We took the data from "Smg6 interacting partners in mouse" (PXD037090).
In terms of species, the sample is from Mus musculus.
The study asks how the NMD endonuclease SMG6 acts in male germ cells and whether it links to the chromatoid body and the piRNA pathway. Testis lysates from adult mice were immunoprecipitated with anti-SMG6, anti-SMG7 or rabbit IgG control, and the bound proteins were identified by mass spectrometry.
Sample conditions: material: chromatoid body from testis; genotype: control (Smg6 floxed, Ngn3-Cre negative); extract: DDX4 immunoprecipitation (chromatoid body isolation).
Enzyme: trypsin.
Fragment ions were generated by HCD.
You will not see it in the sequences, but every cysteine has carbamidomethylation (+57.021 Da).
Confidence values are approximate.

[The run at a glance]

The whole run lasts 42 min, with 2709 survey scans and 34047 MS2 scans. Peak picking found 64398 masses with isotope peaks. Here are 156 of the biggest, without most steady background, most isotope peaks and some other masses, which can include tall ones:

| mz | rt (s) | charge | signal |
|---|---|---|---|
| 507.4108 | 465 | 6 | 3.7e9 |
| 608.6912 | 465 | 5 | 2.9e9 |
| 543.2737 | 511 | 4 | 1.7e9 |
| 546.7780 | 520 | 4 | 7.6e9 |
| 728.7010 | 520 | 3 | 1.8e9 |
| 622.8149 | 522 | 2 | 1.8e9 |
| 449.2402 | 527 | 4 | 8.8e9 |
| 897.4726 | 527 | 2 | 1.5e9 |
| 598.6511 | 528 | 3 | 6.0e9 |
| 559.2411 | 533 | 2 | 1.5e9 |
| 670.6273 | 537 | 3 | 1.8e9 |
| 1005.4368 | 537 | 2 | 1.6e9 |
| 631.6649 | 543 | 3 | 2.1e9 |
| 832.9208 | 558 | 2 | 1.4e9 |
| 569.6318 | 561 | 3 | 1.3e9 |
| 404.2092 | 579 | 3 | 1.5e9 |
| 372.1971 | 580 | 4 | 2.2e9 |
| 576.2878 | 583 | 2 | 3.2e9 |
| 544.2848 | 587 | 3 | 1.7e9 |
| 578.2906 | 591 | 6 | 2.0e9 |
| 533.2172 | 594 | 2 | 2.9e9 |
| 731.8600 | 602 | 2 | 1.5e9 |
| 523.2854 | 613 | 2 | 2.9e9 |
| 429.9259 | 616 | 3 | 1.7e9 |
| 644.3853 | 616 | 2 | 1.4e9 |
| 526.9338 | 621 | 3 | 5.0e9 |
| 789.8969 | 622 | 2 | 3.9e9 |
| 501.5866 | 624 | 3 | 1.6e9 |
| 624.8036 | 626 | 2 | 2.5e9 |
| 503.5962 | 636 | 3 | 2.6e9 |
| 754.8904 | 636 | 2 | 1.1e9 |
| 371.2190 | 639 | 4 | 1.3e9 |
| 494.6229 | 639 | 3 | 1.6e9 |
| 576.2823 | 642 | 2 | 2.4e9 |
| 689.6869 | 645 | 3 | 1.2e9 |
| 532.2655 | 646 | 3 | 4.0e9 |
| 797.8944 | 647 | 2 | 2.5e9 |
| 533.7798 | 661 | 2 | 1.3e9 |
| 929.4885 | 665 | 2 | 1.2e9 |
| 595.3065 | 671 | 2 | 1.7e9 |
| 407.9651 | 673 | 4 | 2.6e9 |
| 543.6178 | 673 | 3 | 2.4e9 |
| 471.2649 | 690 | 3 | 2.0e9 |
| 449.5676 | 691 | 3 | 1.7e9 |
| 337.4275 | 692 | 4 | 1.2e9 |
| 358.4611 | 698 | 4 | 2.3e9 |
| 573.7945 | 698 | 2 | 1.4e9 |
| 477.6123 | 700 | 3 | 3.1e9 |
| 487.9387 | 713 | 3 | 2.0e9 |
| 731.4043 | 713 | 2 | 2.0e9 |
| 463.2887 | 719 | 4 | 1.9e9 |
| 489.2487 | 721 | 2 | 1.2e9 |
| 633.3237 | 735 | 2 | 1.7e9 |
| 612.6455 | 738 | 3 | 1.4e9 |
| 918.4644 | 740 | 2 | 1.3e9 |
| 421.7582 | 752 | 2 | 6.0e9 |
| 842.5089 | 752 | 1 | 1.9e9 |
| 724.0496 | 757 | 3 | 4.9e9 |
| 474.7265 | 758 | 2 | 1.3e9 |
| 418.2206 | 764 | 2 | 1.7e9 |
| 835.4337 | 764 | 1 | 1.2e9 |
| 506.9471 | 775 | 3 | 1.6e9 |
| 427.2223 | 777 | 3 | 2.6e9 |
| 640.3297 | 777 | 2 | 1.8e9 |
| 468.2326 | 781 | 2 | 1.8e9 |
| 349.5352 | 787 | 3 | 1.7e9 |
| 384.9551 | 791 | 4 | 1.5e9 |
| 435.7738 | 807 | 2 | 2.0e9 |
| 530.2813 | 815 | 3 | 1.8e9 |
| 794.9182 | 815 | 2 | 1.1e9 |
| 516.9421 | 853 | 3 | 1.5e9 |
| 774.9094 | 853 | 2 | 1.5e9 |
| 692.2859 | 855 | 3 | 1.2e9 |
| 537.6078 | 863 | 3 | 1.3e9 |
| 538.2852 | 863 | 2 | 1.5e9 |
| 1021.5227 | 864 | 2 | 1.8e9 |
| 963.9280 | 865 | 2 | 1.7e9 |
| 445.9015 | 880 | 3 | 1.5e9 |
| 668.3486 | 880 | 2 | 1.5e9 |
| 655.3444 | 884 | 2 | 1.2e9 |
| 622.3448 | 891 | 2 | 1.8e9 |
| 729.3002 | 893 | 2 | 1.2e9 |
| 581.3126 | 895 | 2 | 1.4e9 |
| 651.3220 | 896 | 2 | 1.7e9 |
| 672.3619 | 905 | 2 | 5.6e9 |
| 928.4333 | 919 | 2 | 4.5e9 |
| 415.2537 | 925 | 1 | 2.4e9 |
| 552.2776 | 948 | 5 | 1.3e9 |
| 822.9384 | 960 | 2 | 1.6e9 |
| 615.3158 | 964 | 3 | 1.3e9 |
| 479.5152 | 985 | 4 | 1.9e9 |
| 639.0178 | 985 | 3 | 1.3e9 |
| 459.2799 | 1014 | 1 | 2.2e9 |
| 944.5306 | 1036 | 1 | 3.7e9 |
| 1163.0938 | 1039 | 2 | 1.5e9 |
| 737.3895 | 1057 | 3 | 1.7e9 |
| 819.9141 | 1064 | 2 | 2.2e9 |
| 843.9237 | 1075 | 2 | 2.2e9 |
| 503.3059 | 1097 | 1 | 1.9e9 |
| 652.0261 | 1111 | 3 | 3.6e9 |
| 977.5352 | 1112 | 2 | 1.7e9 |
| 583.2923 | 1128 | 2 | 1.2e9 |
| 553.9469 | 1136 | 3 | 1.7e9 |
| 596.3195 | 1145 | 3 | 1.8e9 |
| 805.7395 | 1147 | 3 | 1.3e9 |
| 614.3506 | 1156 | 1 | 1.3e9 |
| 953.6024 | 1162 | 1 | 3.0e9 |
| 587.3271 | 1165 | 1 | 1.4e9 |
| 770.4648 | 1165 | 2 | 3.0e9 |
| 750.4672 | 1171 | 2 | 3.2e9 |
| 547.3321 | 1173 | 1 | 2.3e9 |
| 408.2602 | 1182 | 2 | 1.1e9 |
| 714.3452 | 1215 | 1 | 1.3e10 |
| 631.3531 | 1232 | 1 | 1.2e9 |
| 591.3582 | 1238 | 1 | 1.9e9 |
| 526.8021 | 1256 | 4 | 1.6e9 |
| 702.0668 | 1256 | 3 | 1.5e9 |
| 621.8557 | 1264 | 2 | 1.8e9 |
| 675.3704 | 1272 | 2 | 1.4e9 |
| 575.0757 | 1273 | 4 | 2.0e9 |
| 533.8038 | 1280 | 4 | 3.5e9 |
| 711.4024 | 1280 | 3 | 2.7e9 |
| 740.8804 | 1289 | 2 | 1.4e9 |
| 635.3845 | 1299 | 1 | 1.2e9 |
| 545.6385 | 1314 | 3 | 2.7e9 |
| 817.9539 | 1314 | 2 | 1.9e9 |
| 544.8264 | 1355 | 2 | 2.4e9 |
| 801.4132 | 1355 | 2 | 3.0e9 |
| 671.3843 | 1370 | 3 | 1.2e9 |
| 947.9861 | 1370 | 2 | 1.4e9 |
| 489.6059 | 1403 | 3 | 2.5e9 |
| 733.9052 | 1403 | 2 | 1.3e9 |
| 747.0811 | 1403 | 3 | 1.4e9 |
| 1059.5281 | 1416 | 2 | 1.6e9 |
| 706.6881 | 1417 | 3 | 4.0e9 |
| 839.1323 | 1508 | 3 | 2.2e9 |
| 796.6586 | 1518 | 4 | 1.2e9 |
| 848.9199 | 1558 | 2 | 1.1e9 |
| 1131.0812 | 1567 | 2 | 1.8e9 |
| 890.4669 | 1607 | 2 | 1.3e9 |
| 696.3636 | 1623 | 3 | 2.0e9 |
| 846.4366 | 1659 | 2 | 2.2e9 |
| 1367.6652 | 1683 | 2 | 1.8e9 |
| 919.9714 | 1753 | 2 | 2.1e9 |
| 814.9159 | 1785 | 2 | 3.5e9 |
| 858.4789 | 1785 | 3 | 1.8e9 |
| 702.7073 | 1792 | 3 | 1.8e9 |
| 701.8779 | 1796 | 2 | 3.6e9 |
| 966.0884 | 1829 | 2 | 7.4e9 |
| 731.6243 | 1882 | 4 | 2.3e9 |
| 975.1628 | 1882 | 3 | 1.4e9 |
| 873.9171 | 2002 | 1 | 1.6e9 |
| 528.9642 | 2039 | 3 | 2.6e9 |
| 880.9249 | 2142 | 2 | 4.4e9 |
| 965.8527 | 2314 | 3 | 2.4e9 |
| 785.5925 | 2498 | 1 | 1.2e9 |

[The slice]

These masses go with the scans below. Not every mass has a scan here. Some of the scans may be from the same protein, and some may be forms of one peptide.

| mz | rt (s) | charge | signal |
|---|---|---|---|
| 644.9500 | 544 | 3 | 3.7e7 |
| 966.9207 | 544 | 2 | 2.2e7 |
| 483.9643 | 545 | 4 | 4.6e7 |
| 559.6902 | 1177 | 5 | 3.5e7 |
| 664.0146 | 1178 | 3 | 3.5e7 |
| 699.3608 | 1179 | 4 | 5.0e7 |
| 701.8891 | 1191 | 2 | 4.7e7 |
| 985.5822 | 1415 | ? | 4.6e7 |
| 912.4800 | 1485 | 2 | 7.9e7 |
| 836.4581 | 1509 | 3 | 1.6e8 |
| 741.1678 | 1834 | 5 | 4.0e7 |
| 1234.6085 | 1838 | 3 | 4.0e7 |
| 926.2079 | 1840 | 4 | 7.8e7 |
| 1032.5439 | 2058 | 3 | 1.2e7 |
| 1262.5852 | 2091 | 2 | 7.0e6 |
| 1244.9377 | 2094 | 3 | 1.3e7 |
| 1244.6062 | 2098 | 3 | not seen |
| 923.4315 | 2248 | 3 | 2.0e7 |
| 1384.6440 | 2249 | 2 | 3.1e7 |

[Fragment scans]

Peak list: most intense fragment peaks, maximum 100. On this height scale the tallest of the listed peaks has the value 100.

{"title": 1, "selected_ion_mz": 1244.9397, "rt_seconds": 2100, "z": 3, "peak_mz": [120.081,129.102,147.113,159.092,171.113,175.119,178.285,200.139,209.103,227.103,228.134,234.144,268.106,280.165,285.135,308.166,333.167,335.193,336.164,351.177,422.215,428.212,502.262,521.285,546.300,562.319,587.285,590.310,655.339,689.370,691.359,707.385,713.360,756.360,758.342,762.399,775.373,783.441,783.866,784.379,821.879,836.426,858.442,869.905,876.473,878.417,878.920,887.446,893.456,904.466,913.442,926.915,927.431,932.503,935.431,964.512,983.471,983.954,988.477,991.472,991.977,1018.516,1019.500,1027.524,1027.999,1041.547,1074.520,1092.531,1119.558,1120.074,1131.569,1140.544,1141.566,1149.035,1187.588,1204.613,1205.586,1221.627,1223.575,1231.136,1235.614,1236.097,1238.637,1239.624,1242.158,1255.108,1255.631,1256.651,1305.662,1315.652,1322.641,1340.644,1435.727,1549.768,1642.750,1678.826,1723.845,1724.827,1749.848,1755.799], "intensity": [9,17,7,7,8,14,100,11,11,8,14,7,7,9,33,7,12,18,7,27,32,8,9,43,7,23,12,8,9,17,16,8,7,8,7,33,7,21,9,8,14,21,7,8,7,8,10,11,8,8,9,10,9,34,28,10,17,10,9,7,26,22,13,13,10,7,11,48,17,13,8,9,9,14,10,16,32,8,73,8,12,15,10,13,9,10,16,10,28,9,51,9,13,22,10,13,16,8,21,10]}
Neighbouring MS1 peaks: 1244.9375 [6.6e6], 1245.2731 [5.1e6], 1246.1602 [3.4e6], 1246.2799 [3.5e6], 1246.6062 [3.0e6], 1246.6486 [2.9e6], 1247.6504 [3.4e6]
Annotation:
147.113	y(1)
234.144	y(2)
335.193	y(3)
562.319	y(5)
691.359	y(6)
762.399	y(7)
932.503	y(9)
1092.531	y(10)
1223.575	y(11)
1322.641	y(12)
1435.727	y(13)
1549.768	y(14)
1678.826	y(15)
1749.848	y(16)
351.177	b(3)
422.215	b(4)
521.285	b(5)
707.385	b(7)
836.426	b(8)
964.512	b(9)
1340.644	b(12)
756.360	b(14)(2+)
1642.750	b(15)
821.879	b(15)(2+)
1755.799	b(16)
878.417	b(16)(2+)
935.431	b(17)(2+)
991.977	b(18)(2+)
1149.035	b(21)(2+)
1205.586	b(22)(2+)
1255.108	b(23)(2+)
129.102	y(1)-H2O
159.092	y(3)-H2O(2+)
858.442	y(8)-NH3
1074.520	y(10)-H2O
1187.588	y(22)-H2O(2+)
333.167	b(3)-H2O
590.310	b(6)-H2O
689.370	b(7)-H2O
869.905	b(16)-NH3(2+)
926.915	b(17)-NH3(2+)
983.471	b(18)-NH3(2+)
171.113	int AV
200.139	int IN-CO
209.103	int HA
228.134	int IN
428.212	int NIAE
878.920	b(16)(2+) iso1
Sequence: NVHAVSVEKCSENGMINIAENLVMCGLAENLTSK via the M+1 peak
Match confidence: 99%

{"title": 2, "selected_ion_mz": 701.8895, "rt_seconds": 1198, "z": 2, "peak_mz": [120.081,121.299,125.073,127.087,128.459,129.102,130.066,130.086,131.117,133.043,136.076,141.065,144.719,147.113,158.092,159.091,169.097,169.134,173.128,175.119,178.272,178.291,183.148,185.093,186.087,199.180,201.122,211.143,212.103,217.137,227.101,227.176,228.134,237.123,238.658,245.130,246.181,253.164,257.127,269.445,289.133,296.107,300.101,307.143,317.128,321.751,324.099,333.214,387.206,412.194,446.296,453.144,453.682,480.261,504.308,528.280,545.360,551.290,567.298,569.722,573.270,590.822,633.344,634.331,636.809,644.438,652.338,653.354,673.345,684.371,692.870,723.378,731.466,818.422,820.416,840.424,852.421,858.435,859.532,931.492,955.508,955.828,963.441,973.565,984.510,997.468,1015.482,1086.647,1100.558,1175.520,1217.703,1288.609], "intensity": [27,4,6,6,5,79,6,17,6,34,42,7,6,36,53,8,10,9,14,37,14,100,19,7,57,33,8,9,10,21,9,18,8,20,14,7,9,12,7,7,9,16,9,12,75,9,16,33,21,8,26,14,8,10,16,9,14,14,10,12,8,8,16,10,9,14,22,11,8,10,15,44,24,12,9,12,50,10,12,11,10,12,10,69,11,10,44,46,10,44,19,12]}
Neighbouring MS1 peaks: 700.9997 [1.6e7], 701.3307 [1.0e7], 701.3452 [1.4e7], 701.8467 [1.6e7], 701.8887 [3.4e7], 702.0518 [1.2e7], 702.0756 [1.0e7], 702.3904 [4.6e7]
Annotation:
147.113	y(1)
246.181	y(2)
333.214	y(3)
446.296	y(4)
545.360	y(5)
644.438	y(6)
731.466	y(7)
859.532	y(8)
973.565	y(9)
1086.647	y(10)
1217.703	y(11)
186.087	b(2)
317.128	b(3)
129.102	y(1)-H2O
130.086	y(1)-NH3
300.101	b(3)-NH3
412.194	b(4)-H2O
158.092	a(2)
289.133	a(3)
Sequence: NAMLNQSVVLSVK
Match confidence: 99%

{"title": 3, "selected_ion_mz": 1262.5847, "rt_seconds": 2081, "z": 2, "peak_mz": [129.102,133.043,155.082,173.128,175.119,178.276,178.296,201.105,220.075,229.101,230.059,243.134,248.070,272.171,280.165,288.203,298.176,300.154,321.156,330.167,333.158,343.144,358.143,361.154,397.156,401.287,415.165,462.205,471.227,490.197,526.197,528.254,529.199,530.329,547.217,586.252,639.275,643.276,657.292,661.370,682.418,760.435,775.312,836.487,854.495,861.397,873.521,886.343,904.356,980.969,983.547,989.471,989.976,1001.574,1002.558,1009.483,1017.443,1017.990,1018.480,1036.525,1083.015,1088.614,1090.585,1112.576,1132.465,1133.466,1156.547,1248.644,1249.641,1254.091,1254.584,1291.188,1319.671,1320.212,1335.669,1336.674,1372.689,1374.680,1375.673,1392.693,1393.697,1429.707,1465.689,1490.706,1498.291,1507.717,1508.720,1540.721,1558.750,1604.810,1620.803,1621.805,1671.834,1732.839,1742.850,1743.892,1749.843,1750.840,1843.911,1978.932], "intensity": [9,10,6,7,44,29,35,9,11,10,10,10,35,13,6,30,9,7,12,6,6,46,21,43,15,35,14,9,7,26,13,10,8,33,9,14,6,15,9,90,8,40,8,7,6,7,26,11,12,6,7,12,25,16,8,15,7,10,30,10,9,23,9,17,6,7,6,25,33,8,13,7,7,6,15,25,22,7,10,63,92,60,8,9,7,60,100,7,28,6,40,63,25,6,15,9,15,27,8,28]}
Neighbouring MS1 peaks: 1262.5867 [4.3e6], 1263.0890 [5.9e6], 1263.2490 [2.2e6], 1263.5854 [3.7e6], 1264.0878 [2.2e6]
Annotation:
175.119	y(1)
288.203	y(2)
401.287	y(3)
530.329	y(4)
661.370	y(5)
760.435	y(6)
873.521	y(7)
1001.574	y(8)
1088.614	y(9)
1248.644	y(10)
1335.669	y(11)
1392.693	y(12)
1507.717	y(13)
1620.803	y(14)
1749.843	y(15)
989.471	y(17)(2+)
1017.990	y(18)(2+)
248.070	b(2)
361.154	b(3)
490.197	b(4)
547.217	b(5)
775.312	b(7)
904.356	b(8)
1017.443	b(9)
1132.465	b(10)
1374.680	y(12)-H2O
1375.673	y(12)-NH3
1490.706	y(13)-NH3
1732.839	y(15)-NH3
980.969	y(17)-NH3(2+)
1009.483	y(18)-NH3(2+)
230.059	b(2)-H2O
343.144	b(3)-H2O
886.343	b(8)-H2O
133.043	a(1)
220.075	a(2)
333.158	a(3)
462.205	a(4)
155.082	int GP
201.105	int PM-CO
229.101	int PM
243.134	int LE
300.154	int LEG
330.167	int SLE
358.143	int PME
415.165	int EGPM
471.227	int PMEL
586.252	int PMELN[Deamidated]
643.276	int PMELN[Deamidated]G
989.976	y(17)(2+) iso1
1133.466	b(10) iso1
1249.641	y(10) iso1
1393.697	y(12) iso1
1508.720	y(13) iso1
1621.805	y(14) iso1
1750.840	y(15) iso1
Sequence: CSLEGPMELN[Deamidated]GSCSQLVMELLR
Match confidence: 99%

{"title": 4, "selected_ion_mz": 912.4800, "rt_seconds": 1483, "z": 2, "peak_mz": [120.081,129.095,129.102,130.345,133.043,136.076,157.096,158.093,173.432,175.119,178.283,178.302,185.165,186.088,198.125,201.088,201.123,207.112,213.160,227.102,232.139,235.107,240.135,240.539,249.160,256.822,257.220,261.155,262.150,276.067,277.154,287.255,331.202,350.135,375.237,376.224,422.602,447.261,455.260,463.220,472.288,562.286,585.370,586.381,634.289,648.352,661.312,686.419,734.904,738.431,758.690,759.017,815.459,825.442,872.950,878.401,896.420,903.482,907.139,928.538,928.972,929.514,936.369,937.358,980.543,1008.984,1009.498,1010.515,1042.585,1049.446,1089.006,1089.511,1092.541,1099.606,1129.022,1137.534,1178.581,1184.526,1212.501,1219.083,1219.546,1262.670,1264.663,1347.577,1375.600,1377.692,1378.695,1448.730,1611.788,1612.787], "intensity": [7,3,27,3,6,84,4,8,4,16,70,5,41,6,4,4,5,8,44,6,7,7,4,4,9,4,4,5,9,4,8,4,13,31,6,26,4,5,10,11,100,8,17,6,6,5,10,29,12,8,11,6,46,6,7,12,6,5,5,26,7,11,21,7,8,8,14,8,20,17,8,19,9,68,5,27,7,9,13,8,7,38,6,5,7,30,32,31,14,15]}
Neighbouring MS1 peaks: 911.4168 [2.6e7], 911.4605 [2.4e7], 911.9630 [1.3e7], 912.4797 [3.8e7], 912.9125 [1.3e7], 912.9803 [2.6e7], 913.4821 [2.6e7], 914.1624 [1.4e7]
Annotation:
175.119	y(1)
262.150	y(2)
375.237	y(3)
472.288	y(4)
585.370	y(5)
686.419	y(6)
815.459	y(7)
928.538	y(8)
1042.585	y(9)
1099.606	y(10)
1262.670	y(11)
1377.692	y(12)
1448.730	y(13)
1611.788	y(14)
213.160	b(2)
376.224	b(3)
447.261	b(4)
562.286	b(5)
896.420	b(8)
1009.498	b(9)
158.093	y(1)-NH3
455.260	y(4)-NH3
878.401	b(8)-H2O
185.165	a(2)
903.482	parent-H2O(2+)
201.123	int LS
207.112	int YA-CO
235.107	int YA
249.160	int LY-CO
277.154	int LY
350.135	int YAD
463.220	int LYAD
136.076	Y immonium
1378.695	y(12) iso1
1612.787	y(14) iso1
Sequence: VLYADYGNIETLPLSR
Match confidence: 99%

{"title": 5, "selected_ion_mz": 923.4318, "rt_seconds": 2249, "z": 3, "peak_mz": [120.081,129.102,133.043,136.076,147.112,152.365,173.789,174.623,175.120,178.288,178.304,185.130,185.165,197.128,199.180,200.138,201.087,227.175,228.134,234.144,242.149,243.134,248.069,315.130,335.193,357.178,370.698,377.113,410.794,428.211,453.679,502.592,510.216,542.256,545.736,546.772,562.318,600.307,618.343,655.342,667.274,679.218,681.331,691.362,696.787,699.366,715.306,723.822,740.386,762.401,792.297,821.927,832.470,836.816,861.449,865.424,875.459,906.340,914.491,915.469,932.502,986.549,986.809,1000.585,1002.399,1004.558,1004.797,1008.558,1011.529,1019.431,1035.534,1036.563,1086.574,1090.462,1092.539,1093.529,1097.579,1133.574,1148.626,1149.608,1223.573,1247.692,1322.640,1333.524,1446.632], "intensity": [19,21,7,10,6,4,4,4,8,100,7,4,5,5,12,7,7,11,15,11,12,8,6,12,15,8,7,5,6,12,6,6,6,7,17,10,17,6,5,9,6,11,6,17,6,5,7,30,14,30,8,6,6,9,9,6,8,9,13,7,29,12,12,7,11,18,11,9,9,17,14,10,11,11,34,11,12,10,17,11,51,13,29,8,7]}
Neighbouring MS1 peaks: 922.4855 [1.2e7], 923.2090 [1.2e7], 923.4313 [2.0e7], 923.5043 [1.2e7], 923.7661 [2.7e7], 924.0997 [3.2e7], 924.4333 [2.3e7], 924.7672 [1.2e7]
Annotation:
147.112	y(1)
234.144	y(2)
335.193	y(3)
562.318	y(5)
691.362	y(6)
762.401	y(7)
932.502	y(9)
1092.539	y(10)
546.772	y(10)(2+)
1223.573	y(11)
1322.640	y(12)
248.069	b(2)
377.113	b(3)
679.218	b(6)
792.297	b(7)
906.340	b(8)
1019.431	b(9)
1090.462	b(10)
1446.632	b(13)
129.102	y(1)-H2O
914.491	y(9)-H2O
915.469	y(9)-NH3
1002.399	b(9)-NH3
133.043	a(1)
242.149	int GLA
315.130	int AEN
357.178	int ENL
428.211	int NIAE
Sequence: CSENGMINIAENLVMCGLAENLTSK
Match confidence: 99%

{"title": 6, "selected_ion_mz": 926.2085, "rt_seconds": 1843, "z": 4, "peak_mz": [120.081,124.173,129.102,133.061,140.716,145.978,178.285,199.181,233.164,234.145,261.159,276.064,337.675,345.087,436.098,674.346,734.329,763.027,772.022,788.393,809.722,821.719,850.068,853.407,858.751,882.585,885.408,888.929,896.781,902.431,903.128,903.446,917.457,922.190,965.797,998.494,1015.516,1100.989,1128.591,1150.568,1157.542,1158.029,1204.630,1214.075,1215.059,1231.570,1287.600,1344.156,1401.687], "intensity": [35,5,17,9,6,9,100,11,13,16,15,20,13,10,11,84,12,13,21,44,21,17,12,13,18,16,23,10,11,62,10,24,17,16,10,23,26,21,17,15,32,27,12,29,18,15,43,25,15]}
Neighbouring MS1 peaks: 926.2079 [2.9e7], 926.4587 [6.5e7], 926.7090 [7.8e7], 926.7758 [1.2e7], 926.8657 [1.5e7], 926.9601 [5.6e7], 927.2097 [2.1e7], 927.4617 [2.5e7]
Annotation:
234.145	y(2)
674.346	y(6)
337.675	y(6)(2+)
788.393	y(7)
902.431	y(8)
1015.516	y(9)
1128.591	y(10)
276.064	b(2)
436.098	b(3)
1100.989	b(17)(2+)
734.329	b(17)(3+)
1157.542	b(18)(2+)
772.022	b(18)(3+)
1214.075	b(19)(2+)
809.722	b(19)(3+)
1287.600	b(20)(2+)
858.751	b(20)(3+)
1344.156	b(21)(2+)
129.102	y(1)-H2O
885.408	y(8)-NH3
998.494	y(9)-NH3
233.164	int LF-CO
261.159	int LF
120.081	F immonium
Sequence: DCCCTELQKQIEKHEQILLFLLNNPTNQSK
Match confidence: 90%

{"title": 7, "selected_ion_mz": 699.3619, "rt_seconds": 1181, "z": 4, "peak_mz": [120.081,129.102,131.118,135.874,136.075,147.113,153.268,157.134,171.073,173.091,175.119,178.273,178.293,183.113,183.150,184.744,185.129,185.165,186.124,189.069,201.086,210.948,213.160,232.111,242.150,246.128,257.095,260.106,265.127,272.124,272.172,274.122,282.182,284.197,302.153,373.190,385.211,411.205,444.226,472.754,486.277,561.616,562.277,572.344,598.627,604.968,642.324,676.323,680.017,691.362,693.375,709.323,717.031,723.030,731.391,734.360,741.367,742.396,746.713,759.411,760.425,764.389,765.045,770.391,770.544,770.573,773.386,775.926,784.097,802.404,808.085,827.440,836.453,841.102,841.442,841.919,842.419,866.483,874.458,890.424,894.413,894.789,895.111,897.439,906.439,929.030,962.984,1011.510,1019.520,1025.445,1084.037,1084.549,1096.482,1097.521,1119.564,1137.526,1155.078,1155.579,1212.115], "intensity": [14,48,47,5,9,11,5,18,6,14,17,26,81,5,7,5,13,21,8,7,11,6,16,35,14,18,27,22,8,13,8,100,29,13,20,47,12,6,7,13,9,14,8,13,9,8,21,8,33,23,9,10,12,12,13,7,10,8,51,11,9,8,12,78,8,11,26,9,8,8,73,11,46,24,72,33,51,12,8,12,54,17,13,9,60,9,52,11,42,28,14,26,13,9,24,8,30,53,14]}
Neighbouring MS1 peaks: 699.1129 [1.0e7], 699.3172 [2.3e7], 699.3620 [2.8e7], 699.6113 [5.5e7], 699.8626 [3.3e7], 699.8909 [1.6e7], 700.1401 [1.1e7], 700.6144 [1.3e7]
Annotation:
175.119	y(1)
272.172	y(2)
472.754	y(8)(2+)
693.375	y(12)(2+)
773.386	y(13)(2+)
841.919	y(14)(2+)
561.616	y(14)(3+)
906.439	y(15)(2+)
962.984	y(16)(2+)
642.324	y(16)(3+)
1019.520	y(17)(2+)
680.017	y(17)(3+)
1084.037	y(18)(2+)
723.030	y(18)(3+)
1119.564	y(19)(2+)
746.713	y(19)(3+)
1155.078	y(20)(2+)
770.391	y(20)(3+)
808.085	y(21)(3+)
841.102	y(22)(3+)
274.122	b(2)
373.190	b(3)
486.277	b(4)
742.396	y(6)-NH3
897.439	y(15)-H2O(2+)
246.128	a(2)
272.124	int AAE
284.197	int VLA
385.211	int LAAE
444.226	int CVLA
136.075	Y immonium
842.419	y(14)(2+) iso1
1155.579	y(20)(2+) iso1
Sequence: LCVLAAELLEHCNAQKGQPAYRPR
Match confidence: 99%

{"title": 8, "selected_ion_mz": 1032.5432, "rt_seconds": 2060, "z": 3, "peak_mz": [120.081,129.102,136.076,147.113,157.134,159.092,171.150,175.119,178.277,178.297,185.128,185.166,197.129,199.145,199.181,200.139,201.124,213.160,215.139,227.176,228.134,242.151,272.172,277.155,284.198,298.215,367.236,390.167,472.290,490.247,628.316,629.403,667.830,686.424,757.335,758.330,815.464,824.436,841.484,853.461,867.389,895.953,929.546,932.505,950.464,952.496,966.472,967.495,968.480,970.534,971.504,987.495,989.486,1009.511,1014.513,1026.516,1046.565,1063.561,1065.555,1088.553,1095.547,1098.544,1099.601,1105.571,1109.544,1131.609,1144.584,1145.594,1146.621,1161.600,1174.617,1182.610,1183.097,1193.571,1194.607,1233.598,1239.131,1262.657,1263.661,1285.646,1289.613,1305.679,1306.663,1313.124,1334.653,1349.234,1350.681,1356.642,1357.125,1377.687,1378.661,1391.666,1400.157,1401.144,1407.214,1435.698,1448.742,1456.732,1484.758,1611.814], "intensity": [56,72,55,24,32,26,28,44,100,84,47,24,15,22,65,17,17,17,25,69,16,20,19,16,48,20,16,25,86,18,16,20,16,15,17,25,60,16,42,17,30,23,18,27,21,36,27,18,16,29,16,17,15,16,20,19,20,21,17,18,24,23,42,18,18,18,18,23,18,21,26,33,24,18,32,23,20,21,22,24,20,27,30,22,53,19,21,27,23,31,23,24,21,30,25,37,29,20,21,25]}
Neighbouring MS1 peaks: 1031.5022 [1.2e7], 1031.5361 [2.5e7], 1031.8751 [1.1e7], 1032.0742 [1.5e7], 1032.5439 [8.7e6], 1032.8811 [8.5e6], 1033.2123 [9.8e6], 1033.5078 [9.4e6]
Relative to scan 4, this peptide measures about 1271.66 Da heavier. The peaks in common include scan 4's y(4), y(6), y(7), y(10), y(11), y(12), y(13) and y(14).
Annotation:
175.119	y(1)
472.290	y(4)
686.424	y(6)
815.464	y(7)
1099.601	y(10)
1262.657	y(11)
1377.687	y(12)
1448.742	y(13)
1611.814	y(14)
1285.646	y(23)(2+)
185.128	b(2)
284.198	b(3)
1144.584	b(11)
824.436	b(15)(2+)
228.134	y(4)-NH3(2+)
1182.610	y(21)-H2O(2+)
1183.097	y(21)-NH3(2+)
628.316	b(12)-NH3(2+)
157.134	a(2)
136.076	Y immonium
1145.594	b(11) iso1
1263.661	y(11) iso1
Sequence: AIVLETSESDVKVLYADYGNIETLPLSR
Match confidence: 90%

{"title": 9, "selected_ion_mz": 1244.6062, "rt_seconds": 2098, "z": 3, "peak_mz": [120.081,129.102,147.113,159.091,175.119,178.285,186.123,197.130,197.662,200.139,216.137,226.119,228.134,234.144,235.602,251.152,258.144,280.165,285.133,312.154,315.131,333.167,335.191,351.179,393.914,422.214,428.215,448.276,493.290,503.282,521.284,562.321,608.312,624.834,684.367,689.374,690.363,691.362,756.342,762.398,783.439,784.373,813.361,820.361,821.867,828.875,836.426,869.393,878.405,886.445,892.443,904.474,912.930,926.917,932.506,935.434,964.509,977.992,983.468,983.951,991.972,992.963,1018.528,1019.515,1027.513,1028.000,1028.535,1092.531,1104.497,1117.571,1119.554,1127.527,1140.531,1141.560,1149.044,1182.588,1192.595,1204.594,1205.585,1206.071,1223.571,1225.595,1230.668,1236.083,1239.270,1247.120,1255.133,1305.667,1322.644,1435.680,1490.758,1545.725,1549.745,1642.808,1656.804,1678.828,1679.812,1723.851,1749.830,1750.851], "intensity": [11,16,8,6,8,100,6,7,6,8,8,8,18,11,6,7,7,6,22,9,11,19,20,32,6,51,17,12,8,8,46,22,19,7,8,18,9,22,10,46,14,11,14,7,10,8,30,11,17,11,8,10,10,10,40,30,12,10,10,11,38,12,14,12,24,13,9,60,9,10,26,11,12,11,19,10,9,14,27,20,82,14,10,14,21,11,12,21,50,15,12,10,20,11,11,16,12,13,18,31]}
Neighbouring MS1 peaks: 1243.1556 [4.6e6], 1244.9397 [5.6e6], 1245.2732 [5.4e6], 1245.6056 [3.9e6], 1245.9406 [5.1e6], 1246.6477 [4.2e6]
Relative to scan 5, this peptide measures about 963.52 Da heavier. Recurring here: that scan's y(3), y(5), y(6), y(7), y(9), y(10), y(11) and y(12).
Annotation:
147.113	y(1)
234.144	y(2)
335.191	y(3)
448.276	y(4)
562.321	y(5)
691.362	y(6)
762.398	y(7)
932.506	y(9)
1092.531	y(10)
1223.571	y(11)
1322.644	y(12)
1549.745	y(14)
1678.828	y(15)
1749.830	y(16)
351.179	b(3)
422.214	b(4)
521.284	b(5)
608.312	b(6)
836.426	b(8)
964.509	b(9)
756.342	b(14)(2+)
821.867	b(15)(2+)
878.405	b(16)(2+)
935.434	b(17)(2+)
991.972	b(18)(2+)
1027.513	b(19)(2+)
1149.044	b(21)(2+)
1205.585	b(22)(2+)
1255.133	b(23)(2+)
129.102	y(1)-H2O
216.137	y(2)-H2O
1750.851	y(32)-H2O(2+)
333.167	b(3)-H2O
503.282	b(5)-H2O
689.374	b(7)-H2O
690.363	b(7)-NH3
813.361	b(15)-NH3(2+)
869.393	b(16)-H2O(2+)
926.917	b(17)-NH3(2+)
983.468	b(18)-NH3(2+)
1140.531	b(21)-NH3(2+)
186.123	a(2)
493.290	a(5)
200.139	int IN-CO
228.134	int IN
258.144	int EK
315.131	int AEN
428.215	int NIAE
Sequence: NVHAVSVEKCSENGMINIAENLVMCGLAENLTSK
Match confidence: 90%

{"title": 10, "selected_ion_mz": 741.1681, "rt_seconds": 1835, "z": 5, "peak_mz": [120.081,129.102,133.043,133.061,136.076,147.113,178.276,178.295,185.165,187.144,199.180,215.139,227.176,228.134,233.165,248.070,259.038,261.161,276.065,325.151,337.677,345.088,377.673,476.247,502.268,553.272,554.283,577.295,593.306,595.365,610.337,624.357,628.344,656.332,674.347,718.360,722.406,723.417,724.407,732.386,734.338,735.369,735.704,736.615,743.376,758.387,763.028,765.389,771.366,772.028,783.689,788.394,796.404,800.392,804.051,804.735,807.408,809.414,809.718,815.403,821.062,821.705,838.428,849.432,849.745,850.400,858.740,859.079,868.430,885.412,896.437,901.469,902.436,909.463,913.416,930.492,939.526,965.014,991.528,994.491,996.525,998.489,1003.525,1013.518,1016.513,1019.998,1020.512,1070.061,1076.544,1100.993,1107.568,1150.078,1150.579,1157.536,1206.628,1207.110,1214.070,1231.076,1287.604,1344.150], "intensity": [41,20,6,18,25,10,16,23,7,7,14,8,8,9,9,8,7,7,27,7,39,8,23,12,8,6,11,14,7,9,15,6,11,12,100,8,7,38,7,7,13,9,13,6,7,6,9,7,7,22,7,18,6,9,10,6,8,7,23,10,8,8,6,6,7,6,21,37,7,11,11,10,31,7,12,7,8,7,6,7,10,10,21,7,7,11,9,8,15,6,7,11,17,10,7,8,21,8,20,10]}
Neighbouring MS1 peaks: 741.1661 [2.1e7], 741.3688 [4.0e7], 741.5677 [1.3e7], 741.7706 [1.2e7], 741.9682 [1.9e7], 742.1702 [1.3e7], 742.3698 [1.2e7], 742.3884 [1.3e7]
Same neutral mass as scan 6, in a different charge state and at about the same time. The peaks in common include scan 6's b(19)(3+), b(20)(2+), b(20)(3+), b(21)(2+), y(6), y(6)(2+), y(7) and y(8).
Annotation:
147.113	y(1)
476.247	y(4)
577.295	y(5)
674.347	y(6)
337.677	y(6)(2+)
788.394	y(7)
902.436	y(8)
276.065	b(2)
1100.993	b(17)(2+)
734.338	b(17)(3+)
1157.536	b(18)(2+)
772.028	b(18)(3+)
1214.070	b(19)(2+)
809.718	b(19)(3+)
1287.604	b(20)(2+)
858.740	b(20)(3+)
1344.150	b(21)(2+)
896.437	b(21)(3+)
129.102	y(1)-H2O
656.332	y(6)-H2O
771.366	y(7)-NH3
885.412	y(8)-NH3
998.489	y(9)-NH3
996.525	y(17)-NH3(2+)
248.070	a(2)
120.081	F immonium
133.043	C(cam) immonium
859.079	b(20)(3+) iso1
Sequence: DCCCTELQKQIEKHEQILLFLLNNPTNQSK
Match confidence: 90%

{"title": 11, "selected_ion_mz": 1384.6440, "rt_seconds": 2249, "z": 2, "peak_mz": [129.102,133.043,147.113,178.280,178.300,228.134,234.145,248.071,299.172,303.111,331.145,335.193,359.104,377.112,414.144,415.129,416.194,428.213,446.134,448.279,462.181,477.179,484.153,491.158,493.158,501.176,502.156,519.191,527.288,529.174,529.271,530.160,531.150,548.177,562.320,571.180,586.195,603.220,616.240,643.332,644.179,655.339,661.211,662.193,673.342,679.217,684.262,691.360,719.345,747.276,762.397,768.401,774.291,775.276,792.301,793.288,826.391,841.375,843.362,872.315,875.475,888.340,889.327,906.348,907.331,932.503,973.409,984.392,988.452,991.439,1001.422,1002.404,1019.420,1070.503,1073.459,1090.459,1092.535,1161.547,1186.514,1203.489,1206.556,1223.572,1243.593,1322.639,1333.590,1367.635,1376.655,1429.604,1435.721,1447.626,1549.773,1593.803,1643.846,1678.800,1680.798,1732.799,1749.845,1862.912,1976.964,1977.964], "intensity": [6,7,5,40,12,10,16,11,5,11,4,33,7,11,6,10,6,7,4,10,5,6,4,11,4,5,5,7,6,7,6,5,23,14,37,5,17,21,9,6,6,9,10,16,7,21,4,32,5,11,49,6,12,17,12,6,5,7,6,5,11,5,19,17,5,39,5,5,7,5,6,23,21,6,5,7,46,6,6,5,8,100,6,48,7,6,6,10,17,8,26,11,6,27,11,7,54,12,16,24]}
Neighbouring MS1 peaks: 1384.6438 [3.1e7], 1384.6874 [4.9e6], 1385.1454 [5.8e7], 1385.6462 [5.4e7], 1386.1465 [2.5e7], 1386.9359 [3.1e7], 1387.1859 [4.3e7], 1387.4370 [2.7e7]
Same neutral mass as scan 5, at another charge and at about the same time. Recurring here: scan 5's y(3), y(5), y(6), y(7), y(9), y(10), y(11) and y(12).
Annotation:
147.113	y(1)
234.145	y(2)
335.193	y(3)
448.279	y(4)
562.320	y(5)
691.360	y(6)
762.397	y(7)
875.475	y(8)
932.503	y(9)
1092.535	y(10)
1223.572	y(11)
1322.639	y(12)
1435.721	y(13)
1549.773	y(14)
1678.800	y(15)
1749.845	y(16)
1862.912	y(17)
1976.964	y(18)
248.071	b(2)
377.112	b(3)
491.158	b(4)
548.177	b(5)
679.217	b(6)
792.301	b(7)
906.348	b(8)
1019.420	b(9)
1090.459	b(10)
129.102	y(1)-H2O
673.342	y(6)-H2O
1206.556	y(11)-NH3
359.104	b(3)-H2O
530.160	b(5)-H2O
531.150	b(5)-NH3
661.211	b(6)-H2O
662.193	b(6)-NH3
774.291	b(7)-H2O
775.276	b(7)-NH3
888.340	b(8)-H2O
889.327	b(8)-NH3
1001.422	b(9)-H2O
1002.404	b(9)-NH3
1429.604	b(13)-NH3
133.043	a(1)
991.439	a(9)
228.134	int IN
299.172	int NIA
303.111	int NGM
331.145	int CGL
416.194	int NGMI
428.213	int NIAE
462.181	int MCGL
1977.964	y(18) iso1
Sequence: CSENGMINIAENLVMCGLAENLTSK
Match confidence: 99%

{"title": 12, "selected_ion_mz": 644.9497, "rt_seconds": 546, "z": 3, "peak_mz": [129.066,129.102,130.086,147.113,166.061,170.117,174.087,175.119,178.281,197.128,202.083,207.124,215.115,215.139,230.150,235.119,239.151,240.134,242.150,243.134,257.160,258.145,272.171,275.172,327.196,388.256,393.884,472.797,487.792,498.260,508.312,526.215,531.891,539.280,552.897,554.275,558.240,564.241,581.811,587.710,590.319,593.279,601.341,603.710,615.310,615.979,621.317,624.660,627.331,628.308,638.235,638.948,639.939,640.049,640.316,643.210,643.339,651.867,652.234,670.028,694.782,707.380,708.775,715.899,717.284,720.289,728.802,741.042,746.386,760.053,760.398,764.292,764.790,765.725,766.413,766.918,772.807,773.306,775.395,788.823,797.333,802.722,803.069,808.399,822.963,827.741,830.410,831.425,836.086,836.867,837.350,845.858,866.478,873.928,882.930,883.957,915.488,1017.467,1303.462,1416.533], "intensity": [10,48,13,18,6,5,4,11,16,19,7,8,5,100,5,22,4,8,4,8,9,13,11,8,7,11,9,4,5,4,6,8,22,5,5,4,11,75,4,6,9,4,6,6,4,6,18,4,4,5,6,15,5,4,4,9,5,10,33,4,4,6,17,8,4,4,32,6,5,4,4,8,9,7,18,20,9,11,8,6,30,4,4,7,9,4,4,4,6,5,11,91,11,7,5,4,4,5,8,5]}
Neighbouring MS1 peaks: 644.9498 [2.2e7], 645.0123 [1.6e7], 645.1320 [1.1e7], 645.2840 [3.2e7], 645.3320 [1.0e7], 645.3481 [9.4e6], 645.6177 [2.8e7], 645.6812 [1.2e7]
Annotation:
147.113	y(1)
275.172	y(2)
388.256	y(3)
728.802	y(11)(2+)
797.333	y(12)(2+)
531.891	y(12)(3+)
845.858	y(13)(2+)
564.241	y(13)(3+)
243.134	b(2)
1416.533	b(11)
708.775	b(11)(2+)
773.306	b(12)(2+)
129.102	y(1)-H2O
130.086	y(1)-NH3
257.160	y(2)-H2O
258.145	y(2)-NH3
720.289	y(11)-NH3(2+)
788.823	y(12)-NH3(2+)
837.350	y(13)-NH3(2+)
764.292	b(12)-H2O(2+)
764.790	b(12)-NH3(2+)
215.139	a(2)
638.948	parent-H2O(3+)
593.279	int PHSRD
Sequence: EIPHSRDCCCTELQK
Match confidence: 99%

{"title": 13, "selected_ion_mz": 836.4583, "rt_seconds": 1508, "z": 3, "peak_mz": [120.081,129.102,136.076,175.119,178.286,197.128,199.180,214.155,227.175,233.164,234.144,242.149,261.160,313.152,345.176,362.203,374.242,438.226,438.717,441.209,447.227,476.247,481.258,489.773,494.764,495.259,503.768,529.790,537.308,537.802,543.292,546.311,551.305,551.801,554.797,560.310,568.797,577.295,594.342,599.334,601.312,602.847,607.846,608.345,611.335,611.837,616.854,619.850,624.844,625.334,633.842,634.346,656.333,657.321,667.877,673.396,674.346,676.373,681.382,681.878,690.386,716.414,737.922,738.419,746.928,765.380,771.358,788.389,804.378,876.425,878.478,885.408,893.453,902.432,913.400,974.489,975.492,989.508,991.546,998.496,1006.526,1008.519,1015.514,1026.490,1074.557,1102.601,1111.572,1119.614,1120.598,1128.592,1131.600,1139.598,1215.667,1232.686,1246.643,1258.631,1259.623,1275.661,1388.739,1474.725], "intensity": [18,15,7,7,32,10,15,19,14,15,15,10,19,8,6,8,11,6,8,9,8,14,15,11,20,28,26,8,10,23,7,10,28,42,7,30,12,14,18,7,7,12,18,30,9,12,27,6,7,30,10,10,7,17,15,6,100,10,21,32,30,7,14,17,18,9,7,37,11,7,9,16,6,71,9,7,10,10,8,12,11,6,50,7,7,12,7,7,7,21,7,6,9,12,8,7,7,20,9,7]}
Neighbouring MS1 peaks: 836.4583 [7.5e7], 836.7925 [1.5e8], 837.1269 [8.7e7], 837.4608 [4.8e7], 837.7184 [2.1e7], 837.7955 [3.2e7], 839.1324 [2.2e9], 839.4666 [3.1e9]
Relative to scan 10, the neutral mass is about 1194.45 Da lighter. Shared peaks include that scan's y(4), y(5), y(6), y(7) and y(8). Moved by the same mass, divided by the ion's charge: scan 10's b(17)(2+) to 503.768 (b(8)(2+) here), b(18)(2+) to 560.310 (b(9)(2+) here), b(19)(2+) to 616.854 (b(10)(2+) here), b(20)(2+) to 690.386 (b(11)(2+) here), b(21)(2+) to 746.928 (b(12)(2+) here).
Annotation:
234.144	y(2)
362.203	y(3)
476.247	y(4)
577.295	y(5)
674.346	y(6)
788.389	y(7)
902.432	y(8)
1015.514	y(9)
1128.592	y(10)
1275.661	y(11)
1388.739	y(12)
242.149	b(2)
765.380	b(6)
893.453	b(7)
447.227	b(7)(2+)
1006.526	b(8)
503.768	b(8)(2+)
1119.614	b(9)
560.310	b(9)(2+)
1232.686	b(10)
616.854	b(10)(2+)
690.386	b(11)(2+)
746.928	b(12)(2+)
129.102	y(1)-H2O
345.176	y(3)-NH3
656.333	y(6)-H2O
657.321	y(6)-NH3
771.358	y(7)-NH3
885.408	y(8)-NH3
998.496	y(9)-NH3
1111.572	y(10)-NH3
1258.631	y(11)-NH3
876.425	b(7)-NH3
438.226	b(7)-H2O(2+)
438.717	b(7)-NH3(2+)
989.508	b(8)-NH3
494.764	b(8)-H2O(2+)
495.259	b(8)-NH3(2+)
551.305	b(9)-H2O(2+)
551.801	b(9)-NH3(2+)
1215.667	b(10)-NH3
607.846	b(10)-H2O(2+)
608.345	b(10)-NH3(2+)
681.382	b(11)-H2O(2+)
681.878	b(11)-NH3(2+)
737.922	b(12)-H2O(2+)
738.419	b(12)-NH3(2+)
214.155	a(2)
199.180	int IL-CO
227.175	int IL
233.164	int LF-CO
261.160	int LF
313.152	int NPT
374.242	int LLF
441.209	int PTNQ
120.081	F immonium
Sequence: QIEKHEQILLFLLNNPTNQSK
Match confidence: 99%

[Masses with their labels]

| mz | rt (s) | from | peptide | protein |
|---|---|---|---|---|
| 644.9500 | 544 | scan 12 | EIPHSRDCCCTELQK | Tdrd1 |
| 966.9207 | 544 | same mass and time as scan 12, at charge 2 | EIPHSRDCCCTELQK | Tdrd1 |
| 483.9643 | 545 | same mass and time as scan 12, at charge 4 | EIPHSRDCCCTELQK | Tdrd1 |
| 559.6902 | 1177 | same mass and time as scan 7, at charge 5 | LCVLAAELLEHCNAQKGQPAYRPR | Tdrd1 |
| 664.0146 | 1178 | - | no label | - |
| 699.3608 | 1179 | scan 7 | LCVLAAELLEHCNAQKGQPAYRPR | Tdrd1 |
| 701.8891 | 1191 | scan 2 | NAMLNQSVVLSVK | Tdrd1 |
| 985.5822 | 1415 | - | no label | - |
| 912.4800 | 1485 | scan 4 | VLYADYGNIETLPLSR | Tdrd1 |
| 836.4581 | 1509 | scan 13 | QIEKHEQILLFLLNNPTNQSK | Tdrd1 |
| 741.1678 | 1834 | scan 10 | DCCCTELQKQIEKHEQILLFLLNNPTNQSK | Tdrd1 |
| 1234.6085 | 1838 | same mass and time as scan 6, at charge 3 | DCCCTELQKQIEKHEQILLFLLNNPTNQSK | Tdrd1 |
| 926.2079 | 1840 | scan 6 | DCCCTELQKQIEKHEQILLFLLNNPTNQSK | Tdrd1 |
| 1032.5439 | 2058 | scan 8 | AIVLETSESDVKVLYADYGNIETLPLSR | Tdrd1 |
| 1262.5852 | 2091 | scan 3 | CSLEGPMELN[Deamidated]GSCSQLVMELLR | Tdrd1 |
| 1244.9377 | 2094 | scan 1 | NVHAVSVEKCSENGMINIAENLVMCGLAENLTSK via the M+1 peak | Tdrd1 |
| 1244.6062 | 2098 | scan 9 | NVHAVSVEKCSENGMINIAENLVMCGLAENLTSK | Tdrd1 |
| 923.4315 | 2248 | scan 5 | CSENGMINIAENLVMCGLAENLTSK | Tdrd1 |
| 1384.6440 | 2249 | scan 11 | CSENGMINIAENLVMCGLAENLTSK | Tdrd1 |

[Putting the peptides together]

- Scans 1, 2, 3, 4, 5, 6, 7, 8, 9, 10, 11, 12 and 13: 10 peptides of Tudor domain-containing protein 1 (Tdrd1, Q99MV1). These scans cover residues 961-984, 1002-1029, 1047-1081, 1086-1119 and 1127-1162 of its 1172 residues.